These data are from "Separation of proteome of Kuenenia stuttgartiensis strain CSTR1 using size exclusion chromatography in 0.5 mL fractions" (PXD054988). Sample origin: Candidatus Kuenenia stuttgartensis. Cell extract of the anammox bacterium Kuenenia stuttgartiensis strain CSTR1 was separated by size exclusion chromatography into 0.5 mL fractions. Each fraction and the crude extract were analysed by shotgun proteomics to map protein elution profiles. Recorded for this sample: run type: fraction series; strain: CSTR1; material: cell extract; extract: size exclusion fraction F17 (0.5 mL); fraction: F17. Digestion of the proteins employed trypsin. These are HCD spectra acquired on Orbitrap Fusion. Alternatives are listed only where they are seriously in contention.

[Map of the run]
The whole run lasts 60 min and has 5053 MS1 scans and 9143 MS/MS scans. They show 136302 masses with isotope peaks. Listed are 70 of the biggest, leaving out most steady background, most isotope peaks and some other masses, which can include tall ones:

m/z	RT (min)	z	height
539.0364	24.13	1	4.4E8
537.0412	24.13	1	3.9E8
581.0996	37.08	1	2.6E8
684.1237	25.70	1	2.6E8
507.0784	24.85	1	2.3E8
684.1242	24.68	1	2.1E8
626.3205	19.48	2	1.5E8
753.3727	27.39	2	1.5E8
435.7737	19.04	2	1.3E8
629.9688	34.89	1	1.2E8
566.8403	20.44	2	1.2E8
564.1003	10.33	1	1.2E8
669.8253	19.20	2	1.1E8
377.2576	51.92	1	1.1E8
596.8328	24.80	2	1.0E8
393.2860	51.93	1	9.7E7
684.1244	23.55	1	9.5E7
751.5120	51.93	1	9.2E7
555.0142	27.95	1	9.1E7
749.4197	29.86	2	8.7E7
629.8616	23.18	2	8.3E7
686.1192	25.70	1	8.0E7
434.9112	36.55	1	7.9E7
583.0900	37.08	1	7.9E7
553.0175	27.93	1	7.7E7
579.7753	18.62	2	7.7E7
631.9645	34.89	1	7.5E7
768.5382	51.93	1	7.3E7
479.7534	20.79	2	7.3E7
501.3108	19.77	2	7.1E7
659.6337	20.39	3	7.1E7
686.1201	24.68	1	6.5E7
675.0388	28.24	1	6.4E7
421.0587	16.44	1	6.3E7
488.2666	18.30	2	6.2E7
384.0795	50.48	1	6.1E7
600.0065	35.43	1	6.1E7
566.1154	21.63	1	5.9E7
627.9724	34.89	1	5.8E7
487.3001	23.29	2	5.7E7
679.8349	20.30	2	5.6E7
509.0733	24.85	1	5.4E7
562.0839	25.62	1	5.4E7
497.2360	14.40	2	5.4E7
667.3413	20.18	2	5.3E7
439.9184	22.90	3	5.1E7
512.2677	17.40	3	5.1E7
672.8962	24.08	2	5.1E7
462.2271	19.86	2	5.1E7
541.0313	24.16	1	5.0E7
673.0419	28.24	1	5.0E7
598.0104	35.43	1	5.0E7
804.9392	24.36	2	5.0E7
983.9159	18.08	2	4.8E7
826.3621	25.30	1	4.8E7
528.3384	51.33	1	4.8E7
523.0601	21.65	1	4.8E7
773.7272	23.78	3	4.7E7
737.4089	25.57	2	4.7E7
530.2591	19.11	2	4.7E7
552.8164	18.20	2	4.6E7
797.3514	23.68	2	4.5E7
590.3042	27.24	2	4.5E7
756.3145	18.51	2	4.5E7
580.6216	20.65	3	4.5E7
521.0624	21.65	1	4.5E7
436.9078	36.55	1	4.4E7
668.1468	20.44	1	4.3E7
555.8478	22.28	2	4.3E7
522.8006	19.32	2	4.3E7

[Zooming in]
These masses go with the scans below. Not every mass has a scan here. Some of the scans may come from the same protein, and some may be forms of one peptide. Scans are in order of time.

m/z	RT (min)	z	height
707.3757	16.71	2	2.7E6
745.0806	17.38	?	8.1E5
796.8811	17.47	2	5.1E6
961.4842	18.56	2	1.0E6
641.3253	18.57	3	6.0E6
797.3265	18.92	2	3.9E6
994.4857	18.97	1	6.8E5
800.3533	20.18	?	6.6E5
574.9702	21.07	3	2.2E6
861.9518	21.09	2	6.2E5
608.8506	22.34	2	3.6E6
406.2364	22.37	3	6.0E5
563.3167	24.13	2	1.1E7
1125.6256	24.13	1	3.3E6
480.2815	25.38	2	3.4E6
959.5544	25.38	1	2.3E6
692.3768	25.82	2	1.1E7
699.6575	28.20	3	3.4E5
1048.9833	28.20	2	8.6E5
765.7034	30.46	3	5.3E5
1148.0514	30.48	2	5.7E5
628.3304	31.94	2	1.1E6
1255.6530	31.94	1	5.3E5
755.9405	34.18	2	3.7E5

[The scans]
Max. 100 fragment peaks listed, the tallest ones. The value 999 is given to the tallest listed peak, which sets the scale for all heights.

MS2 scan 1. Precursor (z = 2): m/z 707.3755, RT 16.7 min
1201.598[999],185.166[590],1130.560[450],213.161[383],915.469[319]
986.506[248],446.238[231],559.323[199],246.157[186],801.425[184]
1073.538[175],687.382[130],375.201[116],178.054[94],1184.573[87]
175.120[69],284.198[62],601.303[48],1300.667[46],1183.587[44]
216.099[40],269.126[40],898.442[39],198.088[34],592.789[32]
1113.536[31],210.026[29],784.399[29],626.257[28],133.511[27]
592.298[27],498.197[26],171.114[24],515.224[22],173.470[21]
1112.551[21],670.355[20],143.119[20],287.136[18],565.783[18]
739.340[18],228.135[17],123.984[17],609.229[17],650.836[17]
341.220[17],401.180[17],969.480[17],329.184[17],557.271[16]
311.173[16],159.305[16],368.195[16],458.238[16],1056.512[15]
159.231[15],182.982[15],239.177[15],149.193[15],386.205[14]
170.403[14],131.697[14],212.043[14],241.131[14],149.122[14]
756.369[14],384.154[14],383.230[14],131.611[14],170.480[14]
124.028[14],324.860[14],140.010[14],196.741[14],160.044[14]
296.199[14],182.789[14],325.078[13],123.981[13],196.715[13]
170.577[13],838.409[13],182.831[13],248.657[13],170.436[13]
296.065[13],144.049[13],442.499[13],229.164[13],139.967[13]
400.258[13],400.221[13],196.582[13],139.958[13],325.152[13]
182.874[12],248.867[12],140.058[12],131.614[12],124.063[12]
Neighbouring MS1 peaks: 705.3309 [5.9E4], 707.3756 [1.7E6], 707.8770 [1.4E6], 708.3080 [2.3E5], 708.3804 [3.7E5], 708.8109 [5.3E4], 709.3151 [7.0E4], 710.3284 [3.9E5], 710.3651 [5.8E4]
Fragment assignments: 175.120 [y1 +R] | 246.157 [y2 +A] | 375.201 [y3 +E] | 446.238 [y4 +A] | 559.323 [y5 +L] | 687.382 [y6 +Q] | 801.425 [y7 +N] | 915.469 [y8 +N] | 458.238 [y8 2+] | 986.506 [y9 +A] | 1073.538 [y10 +S] | 1130.560 [y11 +G] | 565.783 [y11 2+] | 1201.598 [y12 +A] | 601.303 [y12 2+] | 1300.667 [y13 +V] | 650.836 [y13 2+] | 213.161 [b2 +IV] | 284.198 [b3 +A] | 341.220 [b4 +G] | 670.355 [y6-NH3] | 784.399 [y7-NH3] | 898.442 [y8-NH3] | 969.480 [y9-NH3] | 1056.512 [y10-NH3] | 1112.551 [y11-H2O] | 1113.536 [y11-NH3] | 557.271 [y11-NH3 2+] | 1183.587 [y12-H2O] | 1184.573 [y12-NH3] | 592.298 [y12-H2O 2+] | 592.789 [y12-NH3 2+] | 838.409 [b9-NH3] | 185.166 [a2] | 143.119 [int(VA-CO)] | 171.114 [int(VA)] | 198.088 [int(AGS-H2O)] | 216.099 [int(AGS)] | 228.135 [int(VAG)] | 287.136 [int(AGSA)]
Shortlist:
1. IVAGSANNQLAEAR, probability 99%

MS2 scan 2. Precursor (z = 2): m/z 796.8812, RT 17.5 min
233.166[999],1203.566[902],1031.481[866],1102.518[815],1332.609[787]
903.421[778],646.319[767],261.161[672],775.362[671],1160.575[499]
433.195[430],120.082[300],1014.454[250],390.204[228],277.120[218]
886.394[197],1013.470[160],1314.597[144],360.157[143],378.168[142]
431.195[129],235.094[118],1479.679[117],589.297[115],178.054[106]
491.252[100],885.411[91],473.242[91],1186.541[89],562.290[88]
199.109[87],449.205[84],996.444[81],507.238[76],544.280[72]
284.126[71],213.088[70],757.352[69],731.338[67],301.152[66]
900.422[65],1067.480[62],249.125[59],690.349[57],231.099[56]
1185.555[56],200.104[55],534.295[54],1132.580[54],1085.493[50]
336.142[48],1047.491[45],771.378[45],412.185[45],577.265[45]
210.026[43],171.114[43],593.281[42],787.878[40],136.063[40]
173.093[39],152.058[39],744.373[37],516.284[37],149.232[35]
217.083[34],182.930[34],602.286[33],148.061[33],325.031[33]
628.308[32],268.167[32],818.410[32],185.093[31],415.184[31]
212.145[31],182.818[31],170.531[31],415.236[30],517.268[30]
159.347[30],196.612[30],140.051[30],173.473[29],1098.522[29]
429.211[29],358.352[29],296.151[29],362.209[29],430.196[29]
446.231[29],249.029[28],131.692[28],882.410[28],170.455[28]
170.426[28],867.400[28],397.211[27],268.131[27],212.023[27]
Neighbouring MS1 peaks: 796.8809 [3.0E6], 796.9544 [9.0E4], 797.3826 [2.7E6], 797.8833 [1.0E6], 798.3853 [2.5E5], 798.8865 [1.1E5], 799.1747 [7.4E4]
Fragment assignments: 148.061 [y1 +E] | 235.094 [y2 +S] | 336.142 [y3 +T] | 433.195 [y4 +P] | 589.297 [y5 +R] | 646.319 [y6 +G] | 775.362 [y7 +E] | 903.421 [y8 +Q] | 1031.481 [y9 +Q] | 1102.518 [y10 +A] | 1203.566 [y11 +T] | 602.286 [y11 2+] | 1332.609 [y12 +E] | 1479.679 [y13 +F] | 261.161 [b2 +IF] | 390.204 [b3 +E] | 491.252 [b4 +T] | 562.290 [b5 +A] | 690.349 [b6 +Q] | 818.410 [b7 +Q] | 1160.575 [b10 +EGR] | 217.083 [y2-H2O] | 415.184 [y4-H2O] | 628.308 [y6-H2O] | 757.352 [y7-H2O] | 885.411 [y8-H2O] | 886.394 [y8-NH3] | 1013.470 [y9-H2O] | 1014.454 [y9-NH3] | 507.238 [y9-H2O 2+] | 1085.493 [y10-NH3] | 1185.555 [y11-H2O] | 1186.541 [y11-NH3] | 593.281 [y11-H2O 2+] | 1314.597 [y12-H2O] | 731.338 [y13-H2O 2+] | 473.242 [b4-H2O] | 544.280 [b5-H2O] | 233.166 [a2] | 362.209 [a3] | 534.295 [a5] | 1132.580 [a10] | 787.878 [p-H2O 2+] | 171.114 [int(PT-CO)] | 173.093 [int(TA)] | 199.109 [int(PT)] | 200.104 [int(AQ)] | 213.088 [int(ET-H2O)] | 231.099 [int(ET)] | 249.125 [int(FE-CO)] | 277.120 [int(FE)] | 301.152 [int(TAQ)] | 360.157 [int(FET-H2O)] | 378.168 [int(FET)] | 429.211 [int(TAQQ)] | 430.196 [int(ETAQ)] | 449.205 [int(FETA)] | 120.082 [imm. F]
Shortlist:
1. IFETAQQEGRPTSE, probability 99%

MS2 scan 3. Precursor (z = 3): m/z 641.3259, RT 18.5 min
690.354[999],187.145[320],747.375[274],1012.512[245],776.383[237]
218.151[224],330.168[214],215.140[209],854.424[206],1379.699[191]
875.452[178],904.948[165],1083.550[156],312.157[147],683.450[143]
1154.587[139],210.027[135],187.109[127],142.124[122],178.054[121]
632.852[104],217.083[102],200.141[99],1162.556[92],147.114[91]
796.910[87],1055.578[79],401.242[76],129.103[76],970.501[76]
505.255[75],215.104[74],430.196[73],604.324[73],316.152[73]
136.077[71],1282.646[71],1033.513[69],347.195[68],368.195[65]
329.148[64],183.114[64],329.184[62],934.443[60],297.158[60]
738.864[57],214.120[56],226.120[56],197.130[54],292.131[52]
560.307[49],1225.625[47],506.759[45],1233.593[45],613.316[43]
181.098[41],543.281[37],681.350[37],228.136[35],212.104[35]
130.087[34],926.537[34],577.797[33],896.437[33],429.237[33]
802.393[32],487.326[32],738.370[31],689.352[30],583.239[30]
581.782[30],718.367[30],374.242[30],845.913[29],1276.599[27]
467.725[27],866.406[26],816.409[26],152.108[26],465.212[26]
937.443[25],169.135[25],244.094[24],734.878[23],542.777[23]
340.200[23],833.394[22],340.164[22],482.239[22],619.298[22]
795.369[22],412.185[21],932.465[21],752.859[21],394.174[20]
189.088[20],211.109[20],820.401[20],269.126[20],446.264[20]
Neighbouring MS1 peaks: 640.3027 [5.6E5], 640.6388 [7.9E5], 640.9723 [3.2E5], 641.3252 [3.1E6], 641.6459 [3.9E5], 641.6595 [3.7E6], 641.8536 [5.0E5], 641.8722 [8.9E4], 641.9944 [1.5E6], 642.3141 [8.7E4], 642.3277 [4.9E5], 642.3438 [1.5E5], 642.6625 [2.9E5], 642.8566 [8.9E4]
Fragment assignments: 147.114 [y1 +K] | 218.151 [y2 +A] | 347.195 [y3 +E] | 446.264 [y4 +V] | 560.307 [y5 +N] | 689.352 [y6 +E] | 776.383 [y7 +S] | 875.452 [y8 +V] | 1012.512 [y9 +H] | 506.759 [y9 2+] | 1083.550 [y10 +A] | 1154.587 [y11 +A] | 577.797 [y11 2+] | 1225.625 [y12 +A] | 613.316 [y12 2+] | 1282.646 [y13 +G] | 1379.699 [y14 +P] | 690.354 [y14 2+] | 747.375 [y15 2+ +N] | 796.910 [y16 2+ +V] | 854.424 [y17 2+ +D] | 904.948 [y18 2+ +T] | 215.140 [b2 +IT] | 330.168 [b3 +D] | 429.237 [b4 +V] | 543.281 [b5 +N] | 738.864 [b15 2+] | 129.103 [y1-H2O] | 130.087 [y1-NH3] | 200.141 [y2-H2O] | 329.184 [y3-H2O] | 681.350 [y14-H2O 2+] | 738.370 [y15-H2O 2+] | 845.913 [y17-NH3 2+] | 896.437 [y18-NH3 2+] | 197.130 [b2-H2O] | 312.157 [b3-H2O] | 187.145 [a2] | 401.242 [a4] | 187.109 [int(VS)] | 189.088 [int(TD-CO)] | 212.104 [int(NP)] | 214.120 [int(VN)] | 215.104 [int(DV)] | 217.083 [int(TD)] | 226.120 [int(PGA)] | 244.094 [int(EN)] | 269.126 [int(NPG)] | 297.158 [int(PGAA)] | 316.152 [int(TDV)] | 329.148 [int(DVN)] | 340.164 [int(NPGA)] | 368.195 [int(VNPG)] | 430.196 [int(TDVN)] | 505.255 [int(PGAAAH)]
Shortlist:
1. ITDVNPGAAAHVSENVEAK, probability 99%

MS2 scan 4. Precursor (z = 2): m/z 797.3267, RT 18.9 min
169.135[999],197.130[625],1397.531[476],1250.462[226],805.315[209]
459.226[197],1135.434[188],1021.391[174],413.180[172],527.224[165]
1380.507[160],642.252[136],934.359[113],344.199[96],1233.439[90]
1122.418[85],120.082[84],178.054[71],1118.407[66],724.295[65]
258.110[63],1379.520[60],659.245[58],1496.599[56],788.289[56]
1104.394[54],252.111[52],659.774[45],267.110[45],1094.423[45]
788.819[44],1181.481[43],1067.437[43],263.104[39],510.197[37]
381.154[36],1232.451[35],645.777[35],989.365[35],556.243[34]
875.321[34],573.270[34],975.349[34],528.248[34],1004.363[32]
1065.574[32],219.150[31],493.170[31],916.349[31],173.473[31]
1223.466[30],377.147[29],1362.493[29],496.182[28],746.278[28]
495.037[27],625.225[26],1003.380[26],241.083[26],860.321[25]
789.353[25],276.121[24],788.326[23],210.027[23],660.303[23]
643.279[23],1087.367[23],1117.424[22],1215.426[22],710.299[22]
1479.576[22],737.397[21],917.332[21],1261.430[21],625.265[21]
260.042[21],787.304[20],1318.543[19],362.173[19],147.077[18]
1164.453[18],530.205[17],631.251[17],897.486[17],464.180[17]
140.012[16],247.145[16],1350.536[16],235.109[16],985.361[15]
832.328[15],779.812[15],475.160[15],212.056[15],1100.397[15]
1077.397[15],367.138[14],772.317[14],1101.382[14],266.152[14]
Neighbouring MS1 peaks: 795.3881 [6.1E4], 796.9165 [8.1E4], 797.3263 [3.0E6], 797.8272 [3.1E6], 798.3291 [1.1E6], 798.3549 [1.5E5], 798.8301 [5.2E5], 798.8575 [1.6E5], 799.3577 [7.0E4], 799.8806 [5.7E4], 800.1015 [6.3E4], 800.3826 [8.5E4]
Fragment assignments: 147.077 [y1 +Q] | 276.121 [y2 +E] | 413.180 [y3 +H] | 527.224 [y4 +N] | 642.252 [y5 +D] | 805.315 [y6 +Y] | 934.359 [y7 +E] | 1021.391 [y8 +S] | 1135.434 [y9 +N] | 1250.462 [y10 +D] | 1397.531 [y11 +F] | 1496.599 [y12 +V] | 197.130 [b2 +PV] | 344.199 [b3 +F] | 459.226 [b4 +D] | 573.270 [b5 +N] | 660.303 [b6 +S] | 789.353 [b7 +E] | 1067.437 [b9 +YD] | 1181.481 [b10 +N] | 1318.543 [b11 +H] | 659.774 [b11 2+] | 724.295 [b12 2+ +E] | 258.110 [y2-H2O] | 510.197 [y4-NH3] | 625.225 [y5-NH3] | 787.304 [y6-H2O] | 788.289 [y6-NH3] | 916.349 [y7-H2O] | 917.332 [y7-NH3] | 1003.380 [y8-H2O] | 1004.363 [y8-NH3] | 1117.424 [y9-H2O] | 1118.407 [y9-NH3] | 1232.451 [y10-H2O] | 1233.439 [y10-NH3] | 1379.520 [y11-H2O] | 1380.507 [y11-NH3] | 1479.576 [y12-NH3] | 556.243 [b5-NH3] | 643.279 [b6-NH3] | 772.317 [b7-NH3] | 1164.453 [b10-NH3] | 169.135 [a2] | 788.326 [p-H2O 2+] | 788.819 [p-NH3 2+] | 219.150 [int(VF-CO)] | 235.109 [int(FD-CO)] | 247.145 [int(VF)] | 252.111 [int(NH)] | 263.104 [int(FD)] | 267.110 [int(HE)] | 362.173 [int(VFD)] | 367.138 [int(DNH)] | 377.147 [int(FDN)] | 381.154 [int(NHE)] | 464.180 [int(FDNS)] | 496.182 [int(DNHE)] | 530.205 [int(YDNH)] | 120.082 [imm. F]
Shortlist:
1. PVFDNSEYDNHEQ, probability 99%

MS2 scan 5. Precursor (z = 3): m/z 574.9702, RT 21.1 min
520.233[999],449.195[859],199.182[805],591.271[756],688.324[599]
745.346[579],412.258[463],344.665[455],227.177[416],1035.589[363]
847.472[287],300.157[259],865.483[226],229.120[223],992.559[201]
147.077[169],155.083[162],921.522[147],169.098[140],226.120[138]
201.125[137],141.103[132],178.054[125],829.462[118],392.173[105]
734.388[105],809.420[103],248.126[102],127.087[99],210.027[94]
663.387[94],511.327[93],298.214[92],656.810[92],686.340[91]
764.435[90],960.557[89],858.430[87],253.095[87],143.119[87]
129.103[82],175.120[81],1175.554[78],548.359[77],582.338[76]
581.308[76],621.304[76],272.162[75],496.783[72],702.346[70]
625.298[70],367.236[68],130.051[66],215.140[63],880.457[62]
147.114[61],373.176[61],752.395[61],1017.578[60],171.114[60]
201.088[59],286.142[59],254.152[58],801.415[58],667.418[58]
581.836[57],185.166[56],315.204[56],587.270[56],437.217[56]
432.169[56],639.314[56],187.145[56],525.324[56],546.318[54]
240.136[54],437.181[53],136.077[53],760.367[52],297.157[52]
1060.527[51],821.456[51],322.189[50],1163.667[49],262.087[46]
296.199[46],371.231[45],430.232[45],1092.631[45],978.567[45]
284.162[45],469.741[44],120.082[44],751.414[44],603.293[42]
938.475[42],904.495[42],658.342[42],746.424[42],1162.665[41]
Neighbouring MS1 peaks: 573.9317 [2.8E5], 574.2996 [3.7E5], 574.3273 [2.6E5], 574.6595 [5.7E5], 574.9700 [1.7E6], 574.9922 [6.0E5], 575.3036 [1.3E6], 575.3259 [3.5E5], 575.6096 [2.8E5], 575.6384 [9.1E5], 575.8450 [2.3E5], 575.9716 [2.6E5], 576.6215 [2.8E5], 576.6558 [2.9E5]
Fragment assignments: 175.120 [y1 +R] | 392.173 [y3 +GC(+57.02)] | 449.195 [y4 +G] | 520.233 [y5 +A] | 591.271 [y6 +A] | 688.324 [y7 +P] | 344.665 [y7 2+] | 745.346 [y8 +G] | 373.176 [y8 2+] | 858.430 [y9 +L] | 1060.527 [y11 +TT] | 1175.554 [y12 +D] | 656.810 [y13 2+ +H] | 227.177 [b2 +II] | 298.214 [b3 +A] | 548.359 [b5 +IH] | 663.387 [b6 +D] | 764.435 [b7 +T] | 865.483 [b8 +T] | 978.567 [b9 +L] | 1035.589 [b10 +G] | 432.169 [y4-NH3] | 746.424 [b7-H2O] | 847.472 [b8-H2O] | 960.557 [b9-H2O] | 1017.578 [b10-H2O] | 199.182 [a2] | 127.087 [int(GP-CO)] | 141.103 [int(PA-CO)] | 143.119 [int(LG-CO)] | 155.083 [int(GP)] | 169.098 [int(PA)] | 171.114 [int(LG)] | 187.145 [int(TL-CO)] | 215.140 [int(TL)] | 226.120 [int(GPA)] | 240.136 [int(PAA)] | 253.095 [int(HD)] | 254.152 [int(TLG-H2O)] | 272.162 [int(TLG)] | 297.157 [int(GPAA)] | 322.189 [int(AIH)] | 437.217 [int(AIHD)]
Shortlist:
1. IIAIHDTTLGPAAGGC(+57.02)R, probability 99%

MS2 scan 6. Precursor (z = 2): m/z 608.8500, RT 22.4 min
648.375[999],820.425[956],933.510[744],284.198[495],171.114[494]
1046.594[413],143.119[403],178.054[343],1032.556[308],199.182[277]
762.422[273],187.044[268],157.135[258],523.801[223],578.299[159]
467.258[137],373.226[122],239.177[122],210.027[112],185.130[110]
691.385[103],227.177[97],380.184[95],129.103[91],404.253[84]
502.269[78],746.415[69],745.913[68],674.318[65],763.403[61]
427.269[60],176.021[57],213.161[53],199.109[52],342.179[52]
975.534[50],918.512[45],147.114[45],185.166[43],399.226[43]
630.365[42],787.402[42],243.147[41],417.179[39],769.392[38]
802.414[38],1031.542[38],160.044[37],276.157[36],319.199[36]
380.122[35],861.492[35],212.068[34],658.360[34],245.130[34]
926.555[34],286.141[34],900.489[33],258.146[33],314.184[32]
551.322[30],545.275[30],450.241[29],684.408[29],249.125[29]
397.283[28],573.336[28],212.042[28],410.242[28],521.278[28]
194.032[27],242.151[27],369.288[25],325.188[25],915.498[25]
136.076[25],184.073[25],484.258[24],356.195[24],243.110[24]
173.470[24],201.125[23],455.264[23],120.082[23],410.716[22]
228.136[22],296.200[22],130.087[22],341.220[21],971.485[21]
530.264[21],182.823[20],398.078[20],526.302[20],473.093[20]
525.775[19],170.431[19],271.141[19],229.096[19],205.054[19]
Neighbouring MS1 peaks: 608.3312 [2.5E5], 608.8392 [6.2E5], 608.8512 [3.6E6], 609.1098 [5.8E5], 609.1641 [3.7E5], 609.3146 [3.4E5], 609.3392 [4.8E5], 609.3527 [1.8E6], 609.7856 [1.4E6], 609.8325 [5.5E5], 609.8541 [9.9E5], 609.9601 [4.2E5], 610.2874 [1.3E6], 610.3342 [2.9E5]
Fragment assignments: 147.114 [y1 +K] | 276.157 [y2 +E] | 404.253 [y3 +K] | 551.322 [y4 +F] | 648.375 [y5 +P] | 763.403 [y6 +D] | 820.425 [y7 +G] | 410.716 [y7 2+] | 933.510 [y8 +I] | 467.258 [y8 2+] | 1046.594 [y9 +I] | 523.801 [y9 2+] | 573.336 [y10 2+ +V] | 171.114 [b2 +AV] | 284.198 [b3 +I] | 397.283 [b4 +I] | 129.103 [y1-H2O] | 130.087 [y1-NH3] | 258.146 [y2-H2O] | 630.365 [y5-H2O] | 802.414 [y7-H2O] | 915.498 [y8-H2O] | 143.119 [a2] | 369.288 [a4] | 185.166 [int(VI-CO)] | 199.182 [int(II-CO)] | 213.161 [int(VI)] | 227.177 [int(II)] | 245.130 [int(PF)] | 286.141 [int(IGD)] | 373.226 [int(PFK)] | 399.226 [int(IIGD)] | 417.179 [int(GDPF)] | 502.269 [int(PFKE)] | 120.082 [imm. F]
Shortlist:
1. AVIIGDPFKEK, probability 99%
Likely interfering peptide: ALGGGVAIGAMTAK [z=2] - 185.130 [b2] | 242.151 [b3] | 319.199 [y3] | 356.195 [b5] | 450.241 [y4] | 455.264 [b6] | 521.278 [y5] | 526.302 [b7] | 578.299 [y6] | 691.385 [y7] | 762.422 [y8] | 861.492 [y9] | 918.512 [y10] | 975.534 [y11] | 1032.556 [y12]

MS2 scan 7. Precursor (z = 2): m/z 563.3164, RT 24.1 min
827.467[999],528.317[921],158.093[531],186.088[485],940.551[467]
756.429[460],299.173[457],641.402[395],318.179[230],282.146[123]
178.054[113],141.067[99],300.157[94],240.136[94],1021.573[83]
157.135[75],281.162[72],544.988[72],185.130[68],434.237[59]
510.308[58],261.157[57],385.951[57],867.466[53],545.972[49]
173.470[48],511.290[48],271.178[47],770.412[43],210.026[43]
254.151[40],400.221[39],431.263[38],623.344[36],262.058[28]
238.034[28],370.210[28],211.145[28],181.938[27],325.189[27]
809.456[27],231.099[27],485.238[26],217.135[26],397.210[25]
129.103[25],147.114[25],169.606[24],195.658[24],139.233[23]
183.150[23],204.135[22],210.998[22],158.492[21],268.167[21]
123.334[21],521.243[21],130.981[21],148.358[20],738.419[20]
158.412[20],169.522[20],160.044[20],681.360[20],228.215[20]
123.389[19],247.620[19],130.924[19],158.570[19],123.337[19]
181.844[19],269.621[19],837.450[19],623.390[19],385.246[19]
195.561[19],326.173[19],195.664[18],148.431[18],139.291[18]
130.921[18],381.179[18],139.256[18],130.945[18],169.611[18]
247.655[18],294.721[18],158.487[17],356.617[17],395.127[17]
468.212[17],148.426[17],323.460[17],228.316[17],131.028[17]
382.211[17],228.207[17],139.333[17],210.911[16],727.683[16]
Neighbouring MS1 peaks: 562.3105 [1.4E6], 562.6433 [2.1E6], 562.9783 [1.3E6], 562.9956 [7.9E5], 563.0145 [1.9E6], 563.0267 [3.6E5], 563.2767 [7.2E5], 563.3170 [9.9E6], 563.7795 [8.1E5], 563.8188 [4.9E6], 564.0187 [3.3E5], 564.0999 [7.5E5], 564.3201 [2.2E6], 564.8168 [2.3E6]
Fragment assignments: 147.114 [y1 +K] | 204.135 [y2 +G] | 261.157 [y3 +G] | 318.179 [y4 +G] | 431.263 [y5 +L] | 528.317 [y6 +P] | 641.402 [y7 +L] | 756.429 [y8 +D] | 827.467 [y9 +A] | 940.551 [y10 +L] | 186.088 [b2 +NA] | 299.173 [b3 +L] | 370.210 [b4 +A] | 485.238 [b5 +D] | 129.103 [y1-H2O] | 511.290 [y6-NH3] | 738.419 [y8-H2O] | 809.456 [y9-H2O] | 281.162 [b3-H2O] | 282.146 [b3-NH3] | 468.212 [b5-NH3] | 158.093 [a2] | 271.178 [a3] | 157.135 [int(AL-CO)] | 183.150 [int(LP-CO)] | 185.130 [int(AL)] | 211.145 [int(LP)] | 268.167 [int(PLG)] | 300.157 [int(LAD)] | 325.189 [int(PLGG)] | 326.173 [int(DLP)] | 382.211 [int(PLGGG)] | 397.210 [int(ADLP)]
Shortlist:
1. NALADLPLGGGK, probability 99%

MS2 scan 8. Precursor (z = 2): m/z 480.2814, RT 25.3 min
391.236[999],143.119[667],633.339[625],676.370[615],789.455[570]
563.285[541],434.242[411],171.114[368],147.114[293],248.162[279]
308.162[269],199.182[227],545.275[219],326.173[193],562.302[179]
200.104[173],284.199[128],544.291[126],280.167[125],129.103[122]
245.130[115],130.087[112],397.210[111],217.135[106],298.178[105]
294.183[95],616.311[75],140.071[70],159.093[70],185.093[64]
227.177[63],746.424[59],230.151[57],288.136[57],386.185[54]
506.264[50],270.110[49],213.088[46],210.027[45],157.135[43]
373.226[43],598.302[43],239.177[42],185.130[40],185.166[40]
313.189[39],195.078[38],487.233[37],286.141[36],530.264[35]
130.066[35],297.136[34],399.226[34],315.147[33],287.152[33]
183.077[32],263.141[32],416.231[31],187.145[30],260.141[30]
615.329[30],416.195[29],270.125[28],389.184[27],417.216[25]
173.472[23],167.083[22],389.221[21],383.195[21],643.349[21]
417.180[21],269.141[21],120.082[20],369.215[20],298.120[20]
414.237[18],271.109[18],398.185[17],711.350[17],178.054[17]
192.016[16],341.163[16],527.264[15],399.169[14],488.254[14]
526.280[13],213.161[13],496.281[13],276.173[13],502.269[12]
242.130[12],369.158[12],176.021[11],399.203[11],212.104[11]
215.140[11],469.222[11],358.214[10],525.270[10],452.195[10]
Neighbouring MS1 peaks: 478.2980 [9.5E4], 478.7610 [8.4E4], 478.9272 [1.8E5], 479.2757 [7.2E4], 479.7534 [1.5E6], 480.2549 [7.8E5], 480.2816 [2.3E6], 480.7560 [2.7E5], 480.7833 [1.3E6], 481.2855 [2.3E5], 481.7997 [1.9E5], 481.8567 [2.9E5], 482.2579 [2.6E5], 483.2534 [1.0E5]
Against scan 6, this peptide measures about 257.14 Da lighter. Recurring here: that scan's b2, b3 and y1. Shifted by that mass: scan 6's y4 to 294.183 (y2 here), y5 to 391.236 (y3 here), y6 to 506.264 (y4 here), y7 to 563.285 (y5 here), y8 to 676.370 (y6 here).
Fragment assignments: 147.114 [y1 +K] | 294.183 [y2 +F] | 391.236 [y3 +P] | 506.264 [y4 +D] | 563.285 [y5 +G] | 676.370 [y6 +I] | 789.455 [y7 +I] | 171.114 [b2 +AV] | 284.199 [b3 +I] | 129.103 [y1-H2O] | 130.087 [y1-NH3] | 276.173 [y2-H2O] | 373.226 [y3-H2O] | 488.254 [y4-H2O] | 545.275 [y5-H2O] | 143.119 [a2] | 185.093 [int(DP-CO)] | 185.166 [int(VI-CO)] | 199.182 [int(II-CO)] | 213.088 [int(DP)] | 213.161 [int(VI)] | 217.135 [int(PF-CO)] | 227.177 [int(II)] | 245.130 [int(PF)] | 270.110 [int(GDP)] | 286.141 [int(IGD)] | 383.195 [int(IGDP)] | 399.226 [int(IIGD)] | 417.180 [int(GDPF)] | 120.082 [imm. F]
Shortlist:
1. AVIIGDPFK, probability 99%

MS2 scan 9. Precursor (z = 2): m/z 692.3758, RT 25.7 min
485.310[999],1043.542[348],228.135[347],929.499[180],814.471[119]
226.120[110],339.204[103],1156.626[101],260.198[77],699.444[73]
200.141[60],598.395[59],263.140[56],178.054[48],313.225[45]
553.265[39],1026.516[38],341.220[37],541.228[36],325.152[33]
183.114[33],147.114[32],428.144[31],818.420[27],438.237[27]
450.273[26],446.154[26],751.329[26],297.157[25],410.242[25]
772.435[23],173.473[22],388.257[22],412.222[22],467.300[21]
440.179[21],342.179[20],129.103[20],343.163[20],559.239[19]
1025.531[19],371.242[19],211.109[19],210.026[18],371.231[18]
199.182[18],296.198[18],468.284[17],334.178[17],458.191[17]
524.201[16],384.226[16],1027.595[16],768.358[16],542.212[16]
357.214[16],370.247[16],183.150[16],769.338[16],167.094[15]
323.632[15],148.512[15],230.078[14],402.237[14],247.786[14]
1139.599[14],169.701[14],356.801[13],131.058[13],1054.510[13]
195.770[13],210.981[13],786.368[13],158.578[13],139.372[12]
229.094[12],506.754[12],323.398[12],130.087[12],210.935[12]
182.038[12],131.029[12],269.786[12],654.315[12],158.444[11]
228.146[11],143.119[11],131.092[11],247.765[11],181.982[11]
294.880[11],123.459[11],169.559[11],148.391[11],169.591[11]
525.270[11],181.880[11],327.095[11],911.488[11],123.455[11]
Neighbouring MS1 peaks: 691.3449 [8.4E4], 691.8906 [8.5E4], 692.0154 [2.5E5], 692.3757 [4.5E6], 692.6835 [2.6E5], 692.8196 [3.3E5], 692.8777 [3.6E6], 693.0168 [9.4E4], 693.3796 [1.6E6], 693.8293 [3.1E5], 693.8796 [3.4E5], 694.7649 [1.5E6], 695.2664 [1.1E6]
Fragment assignments: 147.114 [y1 +K] | 260.198 [y2 +L] | 388.257 [y3 +Q] | 485.310 [y4 +P] | 598.395 [y5 +I] | 699.444 [y6 +T] | 814.471 [y7 +D] | 929.499 [y8 +D] | 1043.542 [y9 +N] | 1156.626 [y10 +L] | 228.135 [b3 +GGI] | 341.220 [b4 +L] | 786.368 [b8] | 129.103 [y1-H2O] | 130.087 [y1-NH3] | 370.247 [y3-H2O] | 371.231 [y3-NH3] | 467.300 [y4-H2O] | 468.284 [y4-NH3] | 911.488 [y8-H2O] | 1025.531 [y9-H2O] | 1026.516 [y9-NH3] | 1139.599 [y10-NH3] | 438.237 [b5-NH3] | 553.265 [b6-NH3] | 768.358 [b8-H2O] | 769.338 [b8-NH3] | 200.141 [a3] | 313.225 [a4] | 226.120 [int(PQ)] | 230.078 [int(ND)] | 339.204 [int(IPQ)] | 343.163 [int(LND)] | 446.154 [int(NDDT)] | 458.191 [int(LNDD)]
Shortlist:
1. GGILNDDTIPQLK, probability 99%

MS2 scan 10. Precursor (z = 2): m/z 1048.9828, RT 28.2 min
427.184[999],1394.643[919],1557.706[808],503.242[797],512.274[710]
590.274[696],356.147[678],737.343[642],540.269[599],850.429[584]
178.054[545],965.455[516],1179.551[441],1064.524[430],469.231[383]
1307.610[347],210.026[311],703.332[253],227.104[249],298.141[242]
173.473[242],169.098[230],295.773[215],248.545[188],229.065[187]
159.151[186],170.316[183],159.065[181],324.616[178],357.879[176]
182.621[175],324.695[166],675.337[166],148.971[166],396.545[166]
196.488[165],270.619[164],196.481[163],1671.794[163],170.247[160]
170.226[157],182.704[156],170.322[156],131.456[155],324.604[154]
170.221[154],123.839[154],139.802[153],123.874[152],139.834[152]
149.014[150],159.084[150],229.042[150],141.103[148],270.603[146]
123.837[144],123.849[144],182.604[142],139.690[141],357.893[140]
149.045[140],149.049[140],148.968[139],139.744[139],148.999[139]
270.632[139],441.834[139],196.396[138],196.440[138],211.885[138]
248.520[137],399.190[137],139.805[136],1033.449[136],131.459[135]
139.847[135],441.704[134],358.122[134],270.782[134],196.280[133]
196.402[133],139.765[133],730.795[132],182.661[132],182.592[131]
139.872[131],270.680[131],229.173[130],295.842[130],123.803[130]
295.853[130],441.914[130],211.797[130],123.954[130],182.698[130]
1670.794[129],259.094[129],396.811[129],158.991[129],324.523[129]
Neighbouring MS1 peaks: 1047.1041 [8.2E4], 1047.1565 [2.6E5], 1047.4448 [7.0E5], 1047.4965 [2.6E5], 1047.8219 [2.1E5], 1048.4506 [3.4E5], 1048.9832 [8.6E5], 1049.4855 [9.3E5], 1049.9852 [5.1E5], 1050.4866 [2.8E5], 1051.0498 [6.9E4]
Fragment assignments: 503.242 [y4] | 590.274 [y5 +S] | 737.343 [y6 +F] | 850.429 [y7 +I] | 965.455 [y8 +D] | 1064.524 [y9 +V] | 1179.551 [y10 +D] | 1307.610 [y11 +Q] | 1394.643 [y12 +S] | 1557.706 [y13 +Y] | 1670.794 [y14 +I] | 169.098 [b2 +AP] | 298.141 [b3 +E] | 427.184 [b4 +E] | 540.269 [b5 +I] | 703.332 [b6 +Y] | 1033.449 [b9 +SQD] | 141.103 [a2] | 399.190 [a4] | 512.274 [a5] | 675.337 [a6] | 356.147 [int(PEE)] | 469.231 [int(PEEI)] | 1671.794 [y14 isotope]
Shortlist:
1. APEEIYSQDVDIFSPC(+57.02)AR, probability 99%

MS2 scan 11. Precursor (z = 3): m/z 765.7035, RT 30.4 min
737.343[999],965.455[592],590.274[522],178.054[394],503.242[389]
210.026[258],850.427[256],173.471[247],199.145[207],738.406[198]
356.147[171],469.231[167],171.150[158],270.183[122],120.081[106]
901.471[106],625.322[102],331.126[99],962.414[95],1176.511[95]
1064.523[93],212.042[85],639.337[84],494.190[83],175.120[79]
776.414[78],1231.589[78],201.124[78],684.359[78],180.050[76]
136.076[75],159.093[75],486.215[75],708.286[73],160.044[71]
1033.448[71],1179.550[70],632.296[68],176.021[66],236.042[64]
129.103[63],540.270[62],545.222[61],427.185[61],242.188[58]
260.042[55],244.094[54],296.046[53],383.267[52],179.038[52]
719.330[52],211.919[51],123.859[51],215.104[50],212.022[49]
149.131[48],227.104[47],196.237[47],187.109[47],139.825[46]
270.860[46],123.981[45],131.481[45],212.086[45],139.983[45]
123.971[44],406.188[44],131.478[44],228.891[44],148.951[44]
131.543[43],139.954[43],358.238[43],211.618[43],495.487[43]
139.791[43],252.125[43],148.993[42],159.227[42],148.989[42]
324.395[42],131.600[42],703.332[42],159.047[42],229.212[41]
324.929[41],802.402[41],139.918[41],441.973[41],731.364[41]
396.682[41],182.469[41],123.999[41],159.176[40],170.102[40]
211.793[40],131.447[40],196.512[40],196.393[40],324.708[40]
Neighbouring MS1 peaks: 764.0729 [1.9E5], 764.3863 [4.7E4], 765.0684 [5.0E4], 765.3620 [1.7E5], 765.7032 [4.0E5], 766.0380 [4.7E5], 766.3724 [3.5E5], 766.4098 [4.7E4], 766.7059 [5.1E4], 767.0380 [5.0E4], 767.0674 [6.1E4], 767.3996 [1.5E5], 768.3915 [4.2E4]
Relative to scan 10, this peptide measures about 198.14 Da heavier. Shared peaks include scan 10's y4, y5, y6, y7, y8, y9 and y10. Moved by the same mass: that scan's b4 to 625.322 (b6 here), b5 to 738.406 (b7 here), b6 to 901.471 (b8 here), b9 to 1231.589 (b11 here).
Fragment assignments: 175.120 [y1 +R] | 406.188 [y3 +C(+57.02)A] | 503.242 [y4 +P] | 252.125 [y4 2+] | 590.274 [y5 +S] | 737.343 [y6 +F] | 850.427 [y7 +I] | 965.455 [y8 +D] | 1064.523 [y9 +V] | 1179.550 [y10 +D] | 199.145 [b2 +VV] | 270.183 [b3 +A] | 625.322 [b6 +PEE] | 738.406 [b7 +I] | 901.471 [b8 +Y] | 1231.589 [b11 +SQD] | 486.215 [y4-NH3] | 719.330 [y6-H2O] | 171.150 [a2] | 242.188 [a3] | 187.109 [int(DV-CO)] | 215.104 [int(DV)] | 227.104 [int(PE)] | 244.094 [int(QD)] | 331.126 [int(SQD)] | 356.147 [int(PEE)] | 427.185 [int(APEE)] | 469.231 [int(PEEI)] | 494.190 [int(YSQD)] | 632.296 [int(PEEIY)] | 120.081 [imm. F] | 136.076 [imm. Y]
Shortlist:
1. VVAPEEIYSQDVDIFSPC(+57.02)AR, probability 99%

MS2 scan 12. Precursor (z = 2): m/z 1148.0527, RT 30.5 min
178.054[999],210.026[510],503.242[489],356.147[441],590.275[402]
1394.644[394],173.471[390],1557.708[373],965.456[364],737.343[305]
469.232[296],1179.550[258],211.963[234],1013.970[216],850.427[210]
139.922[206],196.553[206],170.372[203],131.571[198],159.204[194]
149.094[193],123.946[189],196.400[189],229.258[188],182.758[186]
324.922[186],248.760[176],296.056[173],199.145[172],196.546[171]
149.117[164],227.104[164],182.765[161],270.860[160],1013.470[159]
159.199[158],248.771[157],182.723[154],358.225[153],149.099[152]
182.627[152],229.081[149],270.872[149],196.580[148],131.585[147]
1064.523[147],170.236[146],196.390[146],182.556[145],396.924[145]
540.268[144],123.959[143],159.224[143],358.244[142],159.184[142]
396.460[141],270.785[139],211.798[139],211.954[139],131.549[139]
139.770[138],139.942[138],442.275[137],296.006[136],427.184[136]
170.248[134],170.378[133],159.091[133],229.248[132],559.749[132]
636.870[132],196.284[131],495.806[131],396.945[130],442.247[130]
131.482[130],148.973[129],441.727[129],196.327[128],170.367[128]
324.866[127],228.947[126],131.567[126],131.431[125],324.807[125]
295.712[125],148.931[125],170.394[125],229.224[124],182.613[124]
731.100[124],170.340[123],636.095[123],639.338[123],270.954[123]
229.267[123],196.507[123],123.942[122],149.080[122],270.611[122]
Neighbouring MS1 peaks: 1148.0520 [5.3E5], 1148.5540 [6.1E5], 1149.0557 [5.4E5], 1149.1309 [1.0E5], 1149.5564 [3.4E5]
Same neutral mass as scan 11, at another charge and at about the same time. Recurring here: that scan's b2, y4, y5, y6, y7, y8, y9 and y10.
Fragment assignments: 503.242 [y4] | 590.275 [y5 +S] | 737.343 [y6 +F] | 850.427 [y7 +I] | 965.456 [y8 +D] | 1064.523 [y9 +V] | 1179.550 [y10 +D] | 1394.644 [y12 +SQ] | 1557.708 [y13 +Y] | 1013.470 [y17 2+] | 199.145 [b2 +VV] | 1013.970 [y17 2+ isotope]
Shortlist:
1. VVAPEEIYSQDVDIFSPC(+57.02)AR, probability 99%

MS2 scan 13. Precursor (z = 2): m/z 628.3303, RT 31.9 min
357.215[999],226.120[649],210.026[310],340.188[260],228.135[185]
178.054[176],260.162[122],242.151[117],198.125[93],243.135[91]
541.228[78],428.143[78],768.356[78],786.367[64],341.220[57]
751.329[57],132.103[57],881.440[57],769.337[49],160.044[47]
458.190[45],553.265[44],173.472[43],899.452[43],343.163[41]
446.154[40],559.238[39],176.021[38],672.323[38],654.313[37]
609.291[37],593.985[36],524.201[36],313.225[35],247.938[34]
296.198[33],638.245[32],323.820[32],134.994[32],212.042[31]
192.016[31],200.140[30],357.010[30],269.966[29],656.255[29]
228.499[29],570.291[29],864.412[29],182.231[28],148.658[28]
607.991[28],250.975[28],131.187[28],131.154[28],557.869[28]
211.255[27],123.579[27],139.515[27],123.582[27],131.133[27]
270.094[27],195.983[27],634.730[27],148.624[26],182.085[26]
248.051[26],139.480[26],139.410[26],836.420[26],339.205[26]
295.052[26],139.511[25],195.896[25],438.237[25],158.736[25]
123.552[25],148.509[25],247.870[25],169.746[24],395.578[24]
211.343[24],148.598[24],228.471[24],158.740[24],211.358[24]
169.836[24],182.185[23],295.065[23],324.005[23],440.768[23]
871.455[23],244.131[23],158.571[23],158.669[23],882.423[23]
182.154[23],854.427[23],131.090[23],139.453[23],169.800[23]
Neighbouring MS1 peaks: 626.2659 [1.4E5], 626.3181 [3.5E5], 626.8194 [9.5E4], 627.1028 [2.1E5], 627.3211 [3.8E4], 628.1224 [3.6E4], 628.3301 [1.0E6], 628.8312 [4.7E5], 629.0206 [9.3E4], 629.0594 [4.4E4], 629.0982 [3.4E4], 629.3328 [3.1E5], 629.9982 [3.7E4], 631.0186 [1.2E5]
Compared with scan 9, this peptide measures about 128.09 Da lighter. The peaks in common include that scan's b3, b4 and b8. Moved by the same mass: that scan's y2 to 132.103 (y1 here), y3 to 260.162 (y2 here), y4 to 357.215 (y3 here).
Fragment assignments: 132.103 [y1 +L] | 260.162 [y2 +Q] | 357.215 [y3 +P] | 228.135 [b3 +GGI] | 341.220 [b4 +L] | 570.291 [b6 +ND] | 786.367 [b8 +DT] | 899.452 [b9 +I] | 242.151 [y2-H2O] | 243.135 [y2-NH3] | 339.205 [y3-H2O] | 340.188 [y3-NH3] | 438.237 [b5-NH3] | 553.265 [b6-NH3] | 768.356 [b8-H2O] | 769.337 [b8-NH3] | 881.440 [b9-H2O] | 882.423 [b9-NH3] | 200.140 [a3] | 313.225 [a4] | 871.455 [a9] | 343.163 [int(LND)] | 446.154 [int(NDDT)] | 458.190 [int(LNDD)]
Shortlist:
1. GGILNDDTIPQL, probability 99%

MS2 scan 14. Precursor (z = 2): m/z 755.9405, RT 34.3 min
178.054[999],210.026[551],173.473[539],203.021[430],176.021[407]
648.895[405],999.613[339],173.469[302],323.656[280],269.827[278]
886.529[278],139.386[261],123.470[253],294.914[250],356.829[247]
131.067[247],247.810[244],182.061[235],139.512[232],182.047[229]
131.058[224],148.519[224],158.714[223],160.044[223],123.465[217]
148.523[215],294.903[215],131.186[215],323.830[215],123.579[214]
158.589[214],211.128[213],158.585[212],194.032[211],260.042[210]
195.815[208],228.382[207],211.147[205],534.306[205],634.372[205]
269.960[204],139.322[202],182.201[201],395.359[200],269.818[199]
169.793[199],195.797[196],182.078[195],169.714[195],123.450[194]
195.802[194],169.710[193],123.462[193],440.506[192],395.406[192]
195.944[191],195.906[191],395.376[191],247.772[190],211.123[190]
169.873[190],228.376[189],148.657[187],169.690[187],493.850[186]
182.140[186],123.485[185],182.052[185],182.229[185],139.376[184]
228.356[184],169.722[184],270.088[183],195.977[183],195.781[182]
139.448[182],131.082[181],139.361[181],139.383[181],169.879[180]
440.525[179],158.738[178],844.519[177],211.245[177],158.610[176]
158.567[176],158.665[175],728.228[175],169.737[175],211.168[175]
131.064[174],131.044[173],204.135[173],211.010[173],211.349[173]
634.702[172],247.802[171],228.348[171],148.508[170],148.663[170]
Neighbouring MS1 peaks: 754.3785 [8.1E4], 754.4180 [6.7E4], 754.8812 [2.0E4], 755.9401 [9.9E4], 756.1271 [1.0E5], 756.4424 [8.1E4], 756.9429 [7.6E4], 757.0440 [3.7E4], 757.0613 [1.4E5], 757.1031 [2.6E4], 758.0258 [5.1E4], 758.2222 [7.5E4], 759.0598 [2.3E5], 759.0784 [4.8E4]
Fragment assignments: 204.135 [y2 +GK] | 886.529 [y8] | 999.613 [y9 +L] | 648.895 [y12 2+ +PSL]
Shortlist:
1. VDPSLLDEIVIIGK, probability 90%

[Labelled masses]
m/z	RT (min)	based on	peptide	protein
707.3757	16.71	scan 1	IVAGSANNQLAEAR	leuDH
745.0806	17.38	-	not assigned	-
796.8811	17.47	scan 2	IFETAQQEGRPTSE	leuDH
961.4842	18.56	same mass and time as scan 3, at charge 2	ITDVNPGAAAHVSENVEAK	leuDH
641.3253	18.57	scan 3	ITDVNPGAAAHVSENVEAK	leuDH
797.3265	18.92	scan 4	PVFDNSEYDNHEQ	leuDH
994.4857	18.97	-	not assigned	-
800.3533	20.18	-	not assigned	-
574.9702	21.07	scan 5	IIAIHDTTLGPAAGGC(+57.02)R	leuDH
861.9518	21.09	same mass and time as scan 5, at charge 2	IIAIHDTTLGPAAGGC(+57.02)R	leuDH
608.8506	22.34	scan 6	AVIIGDPFKEK	leuDH
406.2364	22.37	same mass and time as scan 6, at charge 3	AVIIGDPFKEK	leuDH
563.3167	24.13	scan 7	NALADLPLGGGK	leuDH
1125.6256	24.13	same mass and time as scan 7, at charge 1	NALADLPLGGGK	leuDH
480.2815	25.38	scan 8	AVIIGDPFK	leuDH
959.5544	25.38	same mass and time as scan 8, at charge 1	AVIIGDPFK	leuDH
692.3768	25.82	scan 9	GGILNDDTIPQLK	leuDH
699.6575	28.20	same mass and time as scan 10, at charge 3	APEEIYSQDVDIFSPC(+57.02)AR	leuDH
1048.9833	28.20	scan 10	APEEIYSQDVDIFSPC(+57.02)AR	leuDH
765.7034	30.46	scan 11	VVAPEEIYSQDVDIFSPC(+57.02)AR	leuDH
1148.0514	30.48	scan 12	VVAPEEIYSQDVDIFSPC(+57.02)AR	leuDH
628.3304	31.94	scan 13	GGILNDDTIPQL	leuDH
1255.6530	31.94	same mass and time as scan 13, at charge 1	GGILNDDTIPQL	leuDH
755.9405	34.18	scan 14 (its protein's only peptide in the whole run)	VDPSLLDEIVIIGK	czcB (rests on one peptide)

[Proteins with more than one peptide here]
- Scans 1, 2, 3, 4, 5, 6, 7, 8, 9, 10, 11, 12 and 13: 12 peptides of Leucine dehydrogenase (leuDH, Q1PXL6, Kuenenia stuttgartiensis). These scans cover residues 2-14, 28-44, 69-91, 197-248, 251-264 and 317-330 of its 349 residues.